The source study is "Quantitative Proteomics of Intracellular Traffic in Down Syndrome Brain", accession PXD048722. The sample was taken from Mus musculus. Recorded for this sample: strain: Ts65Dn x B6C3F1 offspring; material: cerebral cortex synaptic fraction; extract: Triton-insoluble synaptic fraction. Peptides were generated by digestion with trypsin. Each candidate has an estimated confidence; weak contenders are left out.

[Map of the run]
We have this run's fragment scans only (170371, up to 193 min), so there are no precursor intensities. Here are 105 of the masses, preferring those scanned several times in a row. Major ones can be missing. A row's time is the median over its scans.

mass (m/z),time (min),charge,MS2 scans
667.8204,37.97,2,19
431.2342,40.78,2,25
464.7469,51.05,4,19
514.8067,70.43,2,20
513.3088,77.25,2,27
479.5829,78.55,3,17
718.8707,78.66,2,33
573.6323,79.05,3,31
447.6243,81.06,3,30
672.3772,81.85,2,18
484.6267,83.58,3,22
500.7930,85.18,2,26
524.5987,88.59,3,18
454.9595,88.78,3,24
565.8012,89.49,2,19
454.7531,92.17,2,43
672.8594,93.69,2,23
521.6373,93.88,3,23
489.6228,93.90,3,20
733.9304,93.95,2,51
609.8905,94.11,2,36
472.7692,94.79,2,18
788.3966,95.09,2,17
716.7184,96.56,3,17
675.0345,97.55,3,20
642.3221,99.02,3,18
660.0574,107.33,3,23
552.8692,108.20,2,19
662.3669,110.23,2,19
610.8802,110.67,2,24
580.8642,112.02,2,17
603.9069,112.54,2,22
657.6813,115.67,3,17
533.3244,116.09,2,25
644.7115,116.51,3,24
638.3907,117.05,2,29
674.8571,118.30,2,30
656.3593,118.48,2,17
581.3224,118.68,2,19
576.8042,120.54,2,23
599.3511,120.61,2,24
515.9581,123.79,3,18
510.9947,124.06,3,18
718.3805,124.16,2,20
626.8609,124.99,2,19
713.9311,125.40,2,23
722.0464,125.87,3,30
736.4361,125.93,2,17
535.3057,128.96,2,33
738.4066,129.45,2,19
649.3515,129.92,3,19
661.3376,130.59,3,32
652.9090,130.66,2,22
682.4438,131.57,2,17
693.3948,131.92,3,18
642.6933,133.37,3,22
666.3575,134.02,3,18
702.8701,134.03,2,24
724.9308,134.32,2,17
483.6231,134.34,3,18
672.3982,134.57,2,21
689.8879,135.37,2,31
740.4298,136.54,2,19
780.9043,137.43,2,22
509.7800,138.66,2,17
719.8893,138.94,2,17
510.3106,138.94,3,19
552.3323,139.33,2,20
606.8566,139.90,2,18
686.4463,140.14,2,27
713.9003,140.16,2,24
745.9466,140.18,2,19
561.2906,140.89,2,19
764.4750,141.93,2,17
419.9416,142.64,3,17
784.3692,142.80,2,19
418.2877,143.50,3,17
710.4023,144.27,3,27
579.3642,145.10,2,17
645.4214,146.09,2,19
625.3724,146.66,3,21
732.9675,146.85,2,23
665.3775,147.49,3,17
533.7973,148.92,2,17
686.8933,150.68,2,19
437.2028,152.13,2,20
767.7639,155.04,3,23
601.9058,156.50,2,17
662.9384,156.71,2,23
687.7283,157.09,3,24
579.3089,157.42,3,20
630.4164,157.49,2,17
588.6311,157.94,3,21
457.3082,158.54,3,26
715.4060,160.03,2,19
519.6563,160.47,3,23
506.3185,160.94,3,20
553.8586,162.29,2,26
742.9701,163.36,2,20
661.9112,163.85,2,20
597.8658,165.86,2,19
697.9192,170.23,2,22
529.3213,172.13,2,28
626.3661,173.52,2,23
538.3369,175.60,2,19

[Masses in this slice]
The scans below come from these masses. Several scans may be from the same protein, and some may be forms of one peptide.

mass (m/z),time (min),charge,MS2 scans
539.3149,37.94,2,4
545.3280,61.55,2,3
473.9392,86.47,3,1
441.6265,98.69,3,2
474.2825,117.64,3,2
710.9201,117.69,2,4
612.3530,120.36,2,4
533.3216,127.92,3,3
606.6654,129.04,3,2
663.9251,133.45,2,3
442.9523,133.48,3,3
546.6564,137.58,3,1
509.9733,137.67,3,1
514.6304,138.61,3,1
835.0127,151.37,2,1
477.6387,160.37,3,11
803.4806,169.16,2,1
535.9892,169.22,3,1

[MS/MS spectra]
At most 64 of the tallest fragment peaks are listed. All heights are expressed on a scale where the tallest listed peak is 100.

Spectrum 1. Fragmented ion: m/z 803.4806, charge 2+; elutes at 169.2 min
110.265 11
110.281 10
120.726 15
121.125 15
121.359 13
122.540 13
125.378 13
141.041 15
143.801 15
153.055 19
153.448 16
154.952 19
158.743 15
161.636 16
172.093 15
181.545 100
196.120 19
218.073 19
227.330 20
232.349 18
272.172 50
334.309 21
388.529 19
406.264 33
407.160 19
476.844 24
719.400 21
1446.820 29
Annotated peaks:
272.172,y2 +PR
406.264,b1 +(tmtpro)-T
ID: (tmtpro)-TLYIPILSEPR
Probability: 60%
From: LysM and putative peptidoglycan-binding domain-containing protein 1 (Lysmd1, Q9D0E3), if the peptide is right

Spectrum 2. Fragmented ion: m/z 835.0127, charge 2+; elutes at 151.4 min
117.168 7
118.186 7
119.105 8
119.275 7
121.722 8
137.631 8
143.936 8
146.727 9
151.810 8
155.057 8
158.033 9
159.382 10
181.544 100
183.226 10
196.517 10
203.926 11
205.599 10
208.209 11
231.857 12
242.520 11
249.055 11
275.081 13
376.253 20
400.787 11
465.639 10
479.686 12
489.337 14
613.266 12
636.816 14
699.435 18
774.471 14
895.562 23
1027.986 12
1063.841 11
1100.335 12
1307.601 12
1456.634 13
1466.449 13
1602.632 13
Annotated peaks:
699.435,y3 +TFK(tmtpro)
895.562,y5 +PV
376.253,b1 +(tmtpro)-A
489.337,b2 +I
774.471,b5 +VAD
ID: (tmtpro)-AIVADPVTFK(tmtpro)
Probability: 90%
From: Neurexin-2 (Nrxn2, E9Q7X7)

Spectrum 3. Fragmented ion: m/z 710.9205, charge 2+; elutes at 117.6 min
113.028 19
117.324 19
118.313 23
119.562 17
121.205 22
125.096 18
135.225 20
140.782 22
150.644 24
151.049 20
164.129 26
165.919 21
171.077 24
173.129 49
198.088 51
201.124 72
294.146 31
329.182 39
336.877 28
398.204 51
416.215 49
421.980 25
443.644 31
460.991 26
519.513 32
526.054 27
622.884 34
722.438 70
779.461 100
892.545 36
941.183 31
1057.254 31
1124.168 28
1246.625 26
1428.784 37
Annotated peaks:
722.438,y4
779.461,y5 +G
892.545,y6 +L
201.124,b2 +SL
329.182,b3 +Q
416.215,b4 +S
398.204,b4-H2O
173.129,a2
ID: SLQSLLGPSSK(tmtpro)
Probability: 99%
From: Coronin-7 (Coro7, Q9D2V7)

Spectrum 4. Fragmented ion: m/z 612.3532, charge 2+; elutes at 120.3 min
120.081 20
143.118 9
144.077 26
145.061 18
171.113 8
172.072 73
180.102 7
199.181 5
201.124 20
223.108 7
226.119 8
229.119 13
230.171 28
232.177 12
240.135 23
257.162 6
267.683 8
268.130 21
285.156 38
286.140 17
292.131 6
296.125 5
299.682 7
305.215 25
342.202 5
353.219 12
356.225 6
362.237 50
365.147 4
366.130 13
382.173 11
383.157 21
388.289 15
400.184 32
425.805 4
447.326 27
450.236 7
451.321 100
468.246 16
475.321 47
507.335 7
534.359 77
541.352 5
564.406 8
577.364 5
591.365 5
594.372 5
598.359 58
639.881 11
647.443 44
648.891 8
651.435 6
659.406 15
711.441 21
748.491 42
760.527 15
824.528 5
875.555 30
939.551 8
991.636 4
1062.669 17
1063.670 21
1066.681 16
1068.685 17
Annotated peaks:
451.321,y1 +K(tmtpro)
598.359,y2 +M(ox)
711.441,y3 +L
824.528,y4 +L
939.551,y5 +D
172.072,b2 +NG
285.156,b3 +I
400.184,b4 +D
534.359,y2-CH4SO
647.443,y3-CH4SO
760.527,y4-CH4SO
875.555,y5-CH4SO
268.130,b3-NH3
382.173,b4-H2O
383.157,b4-NH3
144.077,a2
257.162,a3
286.140,GID internal
342.202,IDL internal
305.215,cleaved tag
ID: NGIDLLM(ox)K(tmtpro)
Probability: 99%
From: Actin-related protein 2/3 complex subunit 5-like protein (Arpc5l, Q9D898)

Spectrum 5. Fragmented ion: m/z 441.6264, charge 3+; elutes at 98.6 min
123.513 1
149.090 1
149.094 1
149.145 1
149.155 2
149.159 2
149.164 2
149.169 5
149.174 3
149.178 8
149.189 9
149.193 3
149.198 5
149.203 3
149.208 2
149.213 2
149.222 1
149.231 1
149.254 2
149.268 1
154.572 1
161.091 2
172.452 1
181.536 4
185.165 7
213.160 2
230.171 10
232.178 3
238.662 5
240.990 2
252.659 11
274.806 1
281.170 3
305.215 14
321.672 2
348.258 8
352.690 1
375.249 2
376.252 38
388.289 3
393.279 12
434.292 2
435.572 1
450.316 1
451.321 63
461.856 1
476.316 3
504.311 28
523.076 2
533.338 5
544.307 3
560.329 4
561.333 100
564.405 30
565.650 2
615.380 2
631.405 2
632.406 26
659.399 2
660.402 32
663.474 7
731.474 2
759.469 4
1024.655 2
Annotated peaks:
451.321,y1 +K(tmtpro)
564.405,y2 +L
663.474,y3 +V
376.252,b1 +(tmtpro)-A
504.311,b2 +Q
561.333,b3 +G
660.402,b4 +V
759.469,b5 +V
434.292,y1-NH3
544.307,b3-NH3
348.258,a1
476.316,a2
533.338,a3
632.406,a4
731.474,a5
185.165,VL-CO internal
213.160,VL internal
305.215,cleaved tag
ID: (tmtpro)-AQGVVLK(tmtpro)
Probability: 99%
From: Actin-related protein 2/3 complex subunit 5-like protein (Arpc5l, Q9D898)

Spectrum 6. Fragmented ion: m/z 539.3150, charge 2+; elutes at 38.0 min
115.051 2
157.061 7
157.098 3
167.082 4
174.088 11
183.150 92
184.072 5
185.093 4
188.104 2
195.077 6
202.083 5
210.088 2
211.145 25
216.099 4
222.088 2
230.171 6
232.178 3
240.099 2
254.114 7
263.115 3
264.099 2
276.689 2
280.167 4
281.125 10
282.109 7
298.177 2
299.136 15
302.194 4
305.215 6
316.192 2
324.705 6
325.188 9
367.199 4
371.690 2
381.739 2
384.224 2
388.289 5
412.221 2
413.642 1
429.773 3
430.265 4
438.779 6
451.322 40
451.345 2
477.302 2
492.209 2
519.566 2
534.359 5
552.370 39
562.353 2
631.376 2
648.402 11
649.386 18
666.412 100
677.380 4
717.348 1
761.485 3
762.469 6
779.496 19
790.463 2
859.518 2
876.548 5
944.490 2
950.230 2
Annotated peaks:
451.322,y1 +K(tmtpro)
552.370,y2 +T
666.412,y3 +N
779.496,y4 +I
876.548,y5 +P
438.779,y5²⁺
202.083,b2 +NS
299.136,b3 +P
412.221,b4 +I
534.359,y2-H2O
648.402,y3-H2O
649.386,y3-NH3
761.485,y4-H2O
762.469,y4-NH3
381.739,y4-NH3²⁺
859.518,y5-NH3
429.773,y5-H2O²⁺
430.265,y5-NH3²⁺
184.072,b2-H2O
281.125,b3-H2O
282.109,b3-NH3
174.088,a2
384.224,a4
157.098,SP-CO internal
167.082,SP-H2O internal
183.150,PI-CO internal
185.093,SP internal
188.104,NT-CO internal
211.145,PI internal
216.099,NT internal
280.167,SPI-H2O internal
298.177,SPI internal
325.188,PIN internal
305.215,cleaved tag
ID: NSPINTK(tmtpro)
Probability: 99%
From: Actin-related protein 2/3 complex subunit 5-like protein (Arpc5l, Q9D898)

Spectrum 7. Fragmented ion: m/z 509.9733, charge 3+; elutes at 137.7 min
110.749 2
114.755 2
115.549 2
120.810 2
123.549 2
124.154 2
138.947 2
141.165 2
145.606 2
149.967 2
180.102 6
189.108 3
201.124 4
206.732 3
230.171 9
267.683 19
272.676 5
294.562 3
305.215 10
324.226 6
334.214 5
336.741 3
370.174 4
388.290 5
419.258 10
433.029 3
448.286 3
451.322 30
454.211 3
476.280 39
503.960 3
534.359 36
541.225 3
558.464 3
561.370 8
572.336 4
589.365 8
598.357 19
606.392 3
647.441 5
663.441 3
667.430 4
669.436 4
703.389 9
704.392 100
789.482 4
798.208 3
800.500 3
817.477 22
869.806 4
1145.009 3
Against scan 4, the neutral mass is about 304.21 Da heavier. Recurring here: scan 4's y1 and y2. Shifted by that mass: that scan's b2 to 476.280, b3 to 589.365, b4 to 704.392.
Annotated peaks:
451.322,y1 +K(tmtpro)
598.357,y2 +M(ox)
419.258,b1 +(tmtpro)-N
476.280,b2 +G
589.365,b3 +I
704.392,b4 +D
817.477,b5 +L
534.359,y2-CH4SO
647.441,y3-CH4SO
572.336,b3-NH3
448.286,a2
561.370,a3
789.482,a5
305.215,cleaved tag
ID: (tmtpro)-NGIDLLM(ox)K(tmtpro)
Probability: 99%
From: Actin-related protein 2/3 complex subunit 5-like protein (Arpc5l, Q9D898)

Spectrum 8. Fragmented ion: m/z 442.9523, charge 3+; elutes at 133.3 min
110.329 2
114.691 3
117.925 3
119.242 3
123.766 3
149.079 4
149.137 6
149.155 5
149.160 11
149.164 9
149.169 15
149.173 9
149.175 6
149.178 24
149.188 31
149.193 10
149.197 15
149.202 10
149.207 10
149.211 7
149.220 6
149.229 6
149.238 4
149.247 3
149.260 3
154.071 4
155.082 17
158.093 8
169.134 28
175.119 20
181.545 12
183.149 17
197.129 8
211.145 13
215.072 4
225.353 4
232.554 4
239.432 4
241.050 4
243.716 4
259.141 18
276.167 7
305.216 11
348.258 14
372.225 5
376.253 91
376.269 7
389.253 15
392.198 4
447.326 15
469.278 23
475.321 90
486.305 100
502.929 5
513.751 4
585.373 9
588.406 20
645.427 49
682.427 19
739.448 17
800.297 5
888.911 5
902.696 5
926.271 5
Annotated peaks:
175.119,y1 +R
276.167,y2 +T
389.253,y3 +L
486.305,y4 +P
585.373,y5 +V
682.427,y6 +P
739.448,y7 +G
376.253,b1 +(tmtpro)-A
475.321,b2 +V
588.406,b3 +L
645.427,b4 +G
158.093,y1-NH3
259.141,y2-NH3
372.225,y3-NH3
469.278,y4-NH3
348.258,a1
447.326,a2
155.082,GP internal
169.134,PV-CO internal
183.149,PL-CO internal
197.129,PV internal
211.145,PL internal
305.216,cleaved tag
ID: (tmtpro)-AVLGPVPLTR
Probability: 99%
From: LysM and putative peptidoglycan-binding domain-containing protein 1 (Lysmd1, Q9D0E3)

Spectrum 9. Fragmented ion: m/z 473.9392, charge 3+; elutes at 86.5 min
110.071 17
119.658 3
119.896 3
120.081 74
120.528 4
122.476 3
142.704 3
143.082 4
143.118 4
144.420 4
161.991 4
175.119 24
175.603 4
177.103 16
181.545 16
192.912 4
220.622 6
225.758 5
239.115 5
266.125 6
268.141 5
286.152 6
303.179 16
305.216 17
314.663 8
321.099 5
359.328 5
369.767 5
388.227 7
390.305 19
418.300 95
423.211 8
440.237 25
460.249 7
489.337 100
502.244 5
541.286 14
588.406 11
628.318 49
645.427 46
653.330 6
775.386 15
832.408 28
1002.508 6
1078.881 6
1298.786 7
Annotated peaks:
175.119,y1 +R
303.179,y2 +Q
440.237,y3 +H
220.622,y3²⁺
541.286,y4 +T
628.318,y5 +S
314.663,y5²⁺
775.386,y6 +F
832.408,y7 +G
1002.508,y9 +AV
418.300,b1 +(tmtpro)-L
489.337,b2 +A
588.406,b3 +V
645.427,b4 +G
286.152,y2-NH3
423.211,y3-NH3
390.305,a1
239.115,TH internal
266.125,HQ internal
110.071,imm H
120.081,imm F
305.216,cleaved tag
ID: (tmtpro)-LAVGFSTHQR
Probability: 99%
From: Neurexin-2 (Nrxn2, E9Q7X7)

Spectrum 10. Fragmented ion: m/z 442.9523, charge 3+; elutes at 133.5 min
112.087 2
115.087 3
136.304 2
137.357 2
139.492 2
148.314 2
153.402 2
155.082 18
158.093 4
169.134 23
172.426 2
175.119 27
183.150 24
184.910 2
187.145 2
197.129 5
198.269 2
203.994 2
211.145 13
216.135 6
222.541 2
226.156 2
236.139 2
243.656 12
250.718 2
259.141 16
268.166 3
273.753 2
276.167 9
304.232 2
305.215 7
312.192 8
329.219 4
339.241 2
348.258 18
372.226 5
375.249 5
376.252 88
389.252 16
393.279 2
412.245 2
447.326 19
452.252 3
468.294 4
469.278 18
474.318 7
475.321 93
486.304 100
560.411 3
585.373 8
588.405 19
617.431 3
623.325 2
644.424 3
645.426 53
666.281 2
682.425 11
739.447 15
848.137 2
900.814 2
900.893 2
The same precursor as scan 8 and at about the same time. Recurring here: scan 8's b4, y1, y2, y3, y4, y5, y6 and y7.
Annotated peaks:
175.119,y1 +R
276.167,y2 +T
389.252,y3 +L
486.304,y4 +P
243.656,y4²⁺
585.373,y5 +V
682.425,y6 +P
739.447,y7 +G
376.252,b1 +(tmtpro)-A
475.321,b2 +V
588.405,b3 +L
645.426,b4 +G
158.093,y1-NH3
259.141,y2-NH3
372.226,y3-NH3
468.294,y4-H2O
469.278,y4-NH3
348.258,a1
447.326,a2
560.411,a3
617.431,a4
155.082,GP internal
169.134,PV-CO internal
183.150,PL-CO internal
197.129,PV internal
211.145,PL internal
268.166,LGP internal
312.192,PLT internal
112.087,imm R-NH3
305.215,cleaved tag
ID: (tmtpro)-AVLGPVPLTR
Probability: 99%
From: LysM and putative peptidoglycan-binding domain-containing protein 1 (Lysmd1, Q9D0E3)

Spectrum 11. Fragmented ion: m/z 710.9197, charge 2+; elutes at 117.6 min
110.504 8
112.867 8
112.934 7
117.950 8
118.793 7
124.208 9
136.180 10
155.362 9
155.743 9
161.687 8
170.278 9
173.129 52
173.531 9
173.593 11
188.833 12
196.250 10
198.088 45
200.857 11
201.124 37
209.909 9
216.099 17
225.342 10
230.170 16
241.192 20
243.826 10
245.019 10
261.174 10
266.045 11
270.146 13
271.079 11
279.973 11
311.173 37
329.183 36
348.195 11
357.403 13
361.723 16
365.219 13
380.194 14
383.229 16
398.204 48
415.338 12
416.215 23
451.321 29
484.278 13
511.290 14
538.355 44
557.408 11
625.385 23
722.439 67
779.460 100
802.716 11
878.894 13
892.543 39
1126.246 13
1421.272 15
Same precursor as scan 3 and at about the same time. The peaks in common include that scan's b2, b3, b4, y4, y5 and y6.
Annotated peaks:
451.321,y1 +K(tmtpro)
538.355,y2 +S
625.385,y3 +S
722.439,y4 +P
779.460,y5 +G
892.543,y6 +L
201.124,b2 +SL
329.183,b3 +Q
416.215,b4 +S
311.173,b3-H2O
398.204,b4-H2O
511.290,b5-H2O
173.129,a2
198.088,QS-H2O internal
216.099,QS internal
ID: SLQSLLGPSSK(tmtpro)
Probability: 99%
From: Coronin-7 (Coro7, Q9D2V7)

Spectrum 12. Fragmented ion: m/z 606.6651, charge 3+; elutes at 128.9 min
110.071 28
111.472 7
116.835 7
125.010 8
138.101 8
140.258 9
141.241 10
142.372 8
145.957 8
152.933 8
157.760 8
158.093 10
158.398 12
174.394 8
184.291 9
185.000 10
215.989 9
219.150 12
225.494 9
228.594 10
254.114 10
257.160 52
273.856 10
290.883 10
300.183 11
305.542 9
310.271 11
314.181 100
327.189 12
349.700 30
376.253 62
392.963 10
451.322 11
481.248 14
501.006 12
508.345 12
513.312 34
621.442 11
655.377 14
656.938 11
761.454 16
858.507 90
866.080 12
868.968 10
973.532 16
Annotated peaks:
761.454,y7
858.507,y8 +P
973.532,y9 +D
376.253,b1 +(tmtpro)-A
513.312,b2 +H
257.160,b2²⁺
314.181,b3²⁺ +N
349.700,b4²⁺ +A
158.093,y1-NH3
110.071,imm H
ID: (tmtpro)-AHNAFDPSSVLLSR
Probability: 99%
From: Lysosomal Pro-X carboxypeptidase (Prcp, Q7TMR0)

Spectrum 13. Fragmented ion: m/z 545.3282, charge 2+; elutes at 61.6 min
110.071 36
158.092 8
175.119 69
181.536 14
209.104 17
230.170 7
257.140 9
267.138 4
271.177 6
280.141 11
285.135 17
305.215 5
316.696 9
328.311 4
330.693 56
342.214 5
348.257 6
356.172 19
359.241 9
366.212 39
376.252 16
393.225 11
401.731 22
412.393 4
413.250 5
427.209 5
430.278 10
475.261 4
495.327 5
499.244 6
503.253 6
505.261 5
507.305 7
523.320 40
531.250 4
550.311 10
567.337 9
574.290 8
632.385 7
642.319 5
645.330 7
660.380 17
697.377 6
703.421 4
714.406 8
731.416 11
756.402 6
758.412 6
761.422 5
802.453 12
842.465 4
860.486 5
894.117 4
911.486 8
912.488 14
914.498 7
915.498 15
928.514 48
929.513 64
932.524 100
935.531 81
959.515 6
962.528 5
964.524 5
Annotated peaks:
175.119,y1 +R
359.241,y3 +AL
430.278,y4 +A
567.337,y5 +H
714.406,y6 +F
376.252,b1 +(tmtpro)-A
523.320,b2 +F
660.380,b3 +H
731.416,b4 +A
366.212,b4²⁺
802.453,b5 +A
401.731,b5²⁺
158.092,y1-NH3
271.177,y2-NH3
342.214,y3-NH3
413.250,y4-NH3
550.311,y5-NH3
697.377,y6-NH3
348.257,a1
495.327,a2
632.385,a3
703.421,a4
280.141,HAA internal
356.172,FHA internal
393.225,HAAL internal
427.209,FHAA internal
110.071,imm H
305.215,cleaved tag
ID: (tmtpro)-AFHAALR
Probability: 99%
From: Actin-related protein 2/3 complex subunit 5-like protein (Arpc5l, Q9D898)

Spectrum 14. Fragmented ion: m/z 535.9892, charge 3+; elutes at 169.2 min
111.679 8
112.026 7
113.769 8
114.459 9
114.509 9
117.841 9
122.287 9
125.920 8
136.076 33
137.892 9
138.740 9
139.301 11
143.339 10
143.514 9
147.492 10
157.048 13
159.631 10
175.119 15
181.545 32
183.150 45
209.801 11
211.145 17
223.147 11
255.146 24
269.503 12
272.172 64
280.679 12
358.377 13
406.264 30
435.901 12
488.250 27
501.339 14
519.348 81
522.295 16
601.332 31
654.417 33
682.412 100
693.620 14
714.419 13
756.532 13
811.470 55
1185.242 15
Annotated peaks:
175.119,y1 +R
272.172,y2 +P
488.250,y4 +SE
601.332,y5 +L
714.419,y6 +I
811.470,y7 +P
406.264,b1 +(tmtpro)-T
519.348,b2 +L
682.412,b3 +Y
255.146,y2-NH3
501.339,b2-H2O
654.417,a3
183.150,IP-CO internal
211.145,IP internal
136.076,imm Y
ID: (tmtpro)-TLYIPILSEPR
Probability: 99%
From: LysM and putative peptidoglycan-binding domain-containing protein 1 (Lysmd1, Q9D0E3)

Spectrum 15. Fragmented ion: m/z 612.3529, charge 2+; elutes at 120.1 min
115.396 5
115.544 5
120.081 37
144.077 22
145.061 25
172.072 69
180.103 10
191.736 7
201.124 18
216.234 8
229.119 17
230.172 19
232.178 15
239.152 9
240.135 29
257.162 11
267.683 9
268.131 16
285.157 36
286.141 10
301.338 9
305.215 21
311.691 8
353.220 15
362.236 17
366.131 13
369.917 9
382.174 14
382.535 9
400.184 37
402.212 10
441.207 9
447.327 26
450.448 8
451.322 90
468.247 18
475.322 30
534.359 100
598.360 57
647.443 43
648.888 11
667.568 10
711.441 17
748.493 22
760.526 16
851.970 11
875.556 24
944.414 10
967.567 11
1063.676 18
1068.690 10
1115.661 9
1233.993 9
The same precursor as scan 4 and at about the same time. The peaks in common include scan 4's b2, b3, b4, y1, y2 and y3.
Annotated peaks:
451.322,y1 +K(tmtpro)
598.360,y2 +M(ox)
711.441,y3 +L
172.072,b2 +NG
285.157,b3 +I
400.184,b4 +D
534.359,y2-CH4SO
647.443,y3-CH4SO
760.526,y4-CH4SO
875.556,y5-CH4SO
268.131,b3-NH3
382.174,b4-H2O
144.077,a2
257.162,a3
286.141,GID internal
305.215,cleaved tag
ID: NGIDLLM(ox)K(tmtpro)
Probability: 99%
From: Actin-related protein 2/3 complex subunit 5-like protein (Arpc5l, Q9D898)

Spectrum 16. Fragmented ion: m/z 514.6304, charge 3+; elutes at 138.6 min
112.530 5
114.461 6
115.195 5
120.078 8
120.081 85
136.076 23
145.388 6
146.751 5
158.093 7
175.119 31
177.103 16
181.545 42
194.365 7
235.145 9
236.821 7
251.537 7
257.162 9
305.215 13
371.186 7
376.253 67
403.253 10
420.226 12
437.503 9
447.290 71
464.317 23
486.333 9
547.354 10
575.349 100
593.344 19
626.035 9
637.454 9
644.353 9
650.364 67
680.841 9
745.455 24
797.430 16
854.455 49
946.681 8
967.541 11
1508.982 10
Annotated peaks:
175.119,y1 +R
593.344,y5
650.364,y6 +G
797.430,y7 +F
854.455,y8 +G
967.541,y9 +L
376.253,b1 +(tmtpro)-A
447.290,b2 +A
575.349,b3 +Q
745.455,b5 +LG
158.093,y1-NH3
257.162,y2-NH3
420.226,y3-NH3
547.354,a3
120.081,imm F
136.076,imm Y
305.215,cleaved tag
ID: (tmtpro)-AAQLGFGGVYVR
Probability: 99%
From: Isobutyryl-CoA dehydrogenase, mitochondrial (Acad8, Q9D7B6)

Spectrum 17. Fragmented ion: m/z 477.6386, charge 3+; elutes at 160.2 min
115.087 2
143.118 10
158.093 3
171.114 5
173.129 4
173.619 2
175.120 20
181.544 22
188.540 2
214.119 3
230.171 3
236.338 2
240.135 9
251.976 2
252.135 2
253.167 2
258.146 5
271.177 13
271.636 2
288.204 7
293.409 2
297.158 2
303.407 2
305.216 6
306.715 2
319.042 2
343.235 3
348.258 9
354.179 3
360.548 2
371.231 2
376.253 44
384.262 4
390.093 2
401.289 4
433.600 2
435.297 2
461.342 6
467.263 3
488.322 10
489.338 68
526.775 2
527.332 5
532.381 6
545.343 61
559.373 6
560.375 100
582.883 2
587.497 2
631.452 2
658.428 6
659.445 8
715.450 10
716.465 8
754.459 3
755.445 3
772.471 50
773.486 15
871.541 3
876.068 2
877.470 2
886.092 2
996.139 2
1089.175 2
Annotated peaks:
175.120,y1 +R
288.204,y2 +I
401.289,y3 +I
488.322,y4 +S
545.343,y5 +G
658.428,y6 +L
715.450,y7 +G
772.471,y8 +G
871.541,y9 +V
376.253,b1 +(tmtpro)-A
489.338,b2 +L
560.375,b3 +A
659.445,b4 +V
716.465,b5 +G
773.486,b6 +G
158.093,y1-NH3
271.177,y2-NH3
384.262,y3-NH3
527.332,y5-H2O
754.459,y8-H2O
755.445,y8-NH3
348.258,a1
461.342,a2
532.381,a3
631.452,a4
143.118,AV-CO internal
171.114,AV internal
214.119,VGG internal
240.135,LGS-H2O internal
258.146,LGS internal
371.231,LGSI internal
305.216,cleaved tag
ID: (tmtpro)-ALAVGGLGSIIR
Probability: 99%
From: Actin-related protein 2/3 complex subunit 5-like protein (Arpc5l, Q9D898)

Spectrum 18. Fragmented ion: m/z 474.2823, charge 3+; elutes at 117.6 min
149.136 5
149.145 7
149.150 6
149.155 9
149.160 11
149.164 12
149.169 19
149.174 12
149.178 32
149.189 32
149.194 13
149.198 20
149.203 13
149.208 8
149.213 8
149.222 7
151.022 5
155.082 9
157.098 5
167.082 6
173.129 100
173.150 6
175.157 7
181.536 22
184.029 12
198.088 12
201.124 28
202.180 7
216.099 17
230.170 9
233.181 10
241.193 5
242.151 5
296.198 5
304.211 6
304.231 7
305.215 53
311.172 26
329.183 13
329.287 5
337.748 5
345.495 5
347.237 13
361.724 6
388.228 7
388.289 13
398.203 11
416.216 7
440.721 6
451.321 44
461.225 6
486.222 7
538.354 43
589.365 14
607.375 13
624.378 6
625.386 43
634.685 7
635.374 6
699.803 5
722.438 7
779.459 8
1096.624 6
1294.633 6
Same neutral mass as scan 11, at another charge and at about the same time. The peaks in common include scan 11's b2, b3, b4, y1, y2, y3, y4 and y5.
Annotated peaks:
451.321,y1 +K(tmtpro)
538.354,y2 +S
625.386,y3 +S
722.438,y4 +P
361.724,y4²⁺
779.459,y5 +G
201.124,b2 +SL
329.183,b3 +Q
416.216,b4 +S
607.375,y3-H2O
311.172,b3-H2O
398.203,b4-H2O
624.378,b6-H2O
173.129,a2
305.215,cleaved tag
ID: SLQSLLGPSSK(tmtpro)
Probability: 99%
From: Coronin-7 (Coro7, Q9D2V7)

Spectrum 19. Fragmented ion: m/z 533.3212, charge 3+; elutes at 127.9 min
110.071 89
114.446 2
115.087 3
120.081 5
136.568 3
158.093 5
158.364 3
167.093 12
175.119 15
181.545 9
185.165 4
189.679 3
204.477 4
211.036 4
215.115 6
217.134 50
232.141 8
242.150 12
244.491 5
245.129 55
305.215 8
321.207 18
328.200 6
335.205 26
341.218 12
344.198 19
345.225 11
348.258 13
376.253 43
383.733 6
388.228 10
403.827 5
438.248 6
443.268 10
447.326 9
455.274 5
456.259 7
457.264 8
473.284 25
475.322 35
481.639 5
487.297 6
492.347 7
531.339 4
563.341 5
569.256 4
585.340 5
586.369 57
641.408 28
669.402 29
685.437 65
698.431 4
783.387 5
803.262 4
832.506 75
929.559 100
Annotated peaks:
175.119,y1 +R
232.141,y2 +G
345.225,y3 +L
473.284,y4 +Q
586.369,y5 +I
685.437,y6 +V
832.506,y7 +F
929.559,y8 +P
376.253,b1 +(tmtpro)-A
475.322,b2 +V
669.402,b4 +GH
335.205,b4²⁺
383.733,b5²⁺ +P
457.264,b6²⁺ +F
563.341,b8²⁺ +VI
158.093,y1-NH3
215.115,y2-NH3
328.200,y3-NH3
455.274,y4-H2O
456.259,y4-NH3
348.258,a1
447.326,a2
641.408,a4
217.134,PF-CO internal
242.150,IQ internal
245.129,PF internal
341.218,VIQ internal
344.198,PFV internal
585.340,PFVIQ internal
110.071,imm H
120.081,imm F
305.215,cleaved tag
ID: (tmtpro)-AVGHPFVIQLGR
Probability: 99%
From: Exportin-1 (Xpo1, Q6P5F9)

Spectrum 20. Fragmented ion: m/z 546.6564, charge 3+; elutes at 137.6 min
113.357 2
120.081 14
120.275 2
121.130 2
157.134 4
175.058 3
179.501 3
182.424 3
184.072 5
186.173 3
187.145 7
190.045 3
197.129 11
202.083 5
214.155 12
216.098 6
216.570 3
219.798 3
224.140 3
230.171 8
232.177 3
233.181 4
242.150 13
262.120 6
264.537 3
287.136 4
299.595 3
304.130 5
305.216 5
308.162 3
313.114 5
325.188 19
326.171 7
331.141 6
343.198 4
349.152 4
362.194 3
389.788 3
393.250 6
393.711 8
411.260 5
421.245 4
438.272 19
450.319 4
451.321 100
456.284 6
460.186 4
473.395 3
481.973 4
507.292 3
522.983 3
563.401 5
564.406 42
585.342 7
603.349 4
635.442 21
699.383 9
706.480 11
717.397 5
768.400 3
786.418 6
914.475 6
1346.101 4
Annotated peaks:
451.321,y1 +K(tmtpro)
564.406,y2 +I
635.442,y3 +A
706.480,y4 +A
242.150,b2 +QL
343.198,b3 +T
456.284,b4 +I
603.349,b5 +F
717.397,b6 +N
224.140,b2-H2O
325.188,b3-H2O
326.171,b3-NH3
438.272,b4-H2O
585.342,b5-H2O
699.383,b6-H2O
786.418,b7-H2O
914.475,b8-H2O
214.155,a2
184.072,NS-H2O internal
202.083,NS internal
216.098,SQ internal
262.120,FN internal
287.136,SQA internal
331.141,FNS-H2O internal
349.152,FNS internal
120.081,imm F
305.216,cleaved tag
ID: QLTIFNSQAAIK(tmtpro)
Probability: 99%
From: Neurexin-2 (Nrxn2, E9Q7X7)

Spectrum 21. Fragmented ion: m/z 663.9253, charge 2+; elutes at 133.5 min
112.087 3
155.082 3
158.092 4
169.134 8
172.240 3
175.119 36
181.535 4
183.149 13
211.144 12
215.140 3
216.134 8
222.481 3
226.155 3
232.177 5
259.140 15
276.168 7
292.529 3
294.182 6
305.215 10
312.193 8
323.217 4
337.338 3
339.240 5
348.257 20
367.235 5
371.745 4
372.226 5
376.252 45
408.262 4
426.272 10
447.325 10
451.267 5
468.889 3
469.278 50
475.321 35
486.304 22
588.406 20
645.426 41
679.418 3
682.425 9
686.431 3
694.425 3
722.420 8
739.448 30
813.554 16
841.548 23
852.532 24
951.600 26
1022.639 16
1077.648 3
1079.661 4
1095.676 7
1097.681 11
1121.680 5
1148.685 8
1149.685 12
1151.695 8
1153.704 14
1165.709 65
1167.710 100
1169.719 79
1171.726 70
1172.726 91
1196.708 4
Same neutral mass as scan 8, at another charge and at about the same time. The peaks in common include that scan's b2, b3, b4, y1, y2, y4, y6 and y7.
Annotated peaks:
175.119,y1 +R
276.168,y2 +T
486.304,y4 +PL
682.425,y6 +PV
739.448,y7 +G
852.532,y8 +L
951.600,y9 +V
376.252,b1 +(tmtpro)-A
475.321,b2 +V
588.406,b3 +L
645.426,b4 +G
841.548,b6 +PV
158.092,y1-NH3
259.140,y2-NH3
372.226,y3-NH3
469.278,y4-NH3
722.420,y7-NH3
348.257,a1
447.325,a2
813.554,a6
294.182,PVP internal
312.193,PLT internal
367.235,VLGP internal
112.087,imm R-NH3
305.215,cleaved tag
ID: (tmtpro)-AVLGPVPLTR
Probability: 99%
From: LysM and putative peptidoglycan-binding domain-containing protein 1 (Lysmd1, Q9D0E3)

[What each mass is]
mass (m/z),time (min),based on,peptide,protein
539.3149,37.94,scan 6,NSPINTK(tmtpro),Arpc5l
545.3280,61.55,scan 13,(tmtpro)-AFHAALR,Arpc5l
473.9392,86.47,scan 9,(tmtpro)-LAVGFSTHQR,Nrxn2
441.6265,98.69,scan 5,(tmtpro)-AQGVVLK(tmtpro),Arpc5l
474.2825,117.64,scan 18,SLQSLLGPSSK(tmtpro),Coro7
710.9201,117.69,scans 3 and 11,SLQSLLGPSSK(tmtpro),Coro7
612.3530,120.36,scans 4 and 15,NGIDLLM(ox)K(tmtpro),Arpc5l
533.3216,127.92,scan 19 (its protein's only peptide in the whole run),(tmtpro)-AVGHPFVIQLGR,Xpo1 (rests on one peptide)
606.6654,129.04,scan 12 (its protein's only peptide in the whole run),(tmtpro)-AHNAFDPSSVLLSR,Prcp (rests on one peptide)
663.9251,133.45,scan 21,(tmtpro)-AVLGPVPLTR,Lysmd1
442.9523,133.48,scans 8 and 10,(tmtpro)-AVLGPVPLTR,Lysmd1
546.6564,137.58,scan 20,QLTIFNSQAAIK(tmtpro),Nrxn2
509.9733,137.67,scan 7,(tmtpro)-NGIDLLM(ox)K(tmtpro),Arpc5l
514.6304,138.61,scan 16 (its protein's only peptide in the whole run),(tmtpro)-AAQLGFGGVYVR,Acad8 (rests on one peptide)
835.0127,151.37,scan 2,(tmtpro)-AIVADPVTFK(tmtpro),Nrxn2
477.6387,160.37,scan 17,(tmtpro)-ALAVGGLGSIIR,Arpc5l
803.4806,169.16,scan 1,(tmtpro)-TLYIPILSEPR (uncertain),"Lysmd1, if the peptide is right"
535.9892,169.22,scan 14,(tmtpro)-TLYIPILSEPR,Lysmd1

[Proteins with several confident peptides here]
- Scans 2, 9 and 20: 3 peptides of Neurexin-2 (Nrxn2, E9Q7X7). These scans cover residues 914-923, 1165-1174 and 1285-1296 of its 1710 residues.
- Scans 4, 5, 6, 7, 13, 15 and 17: 5 peptides of Actin-related protein 2/3 complex subunit 5-like protein (Arpc5l, Q9D898). These scans cover residues 56-69, 77-83, 103-110 and 134-145 of its 153 residues.
- Scans 8, 10, 14 and 21: 2 peptides of LysM and putative peptidoglycan-binding domain-containing protein 1 (Lysmd1, Q9D0E3). These scans cover residues 81-91 and 200-209 of its 226 residues. Scan 1 may belong here too.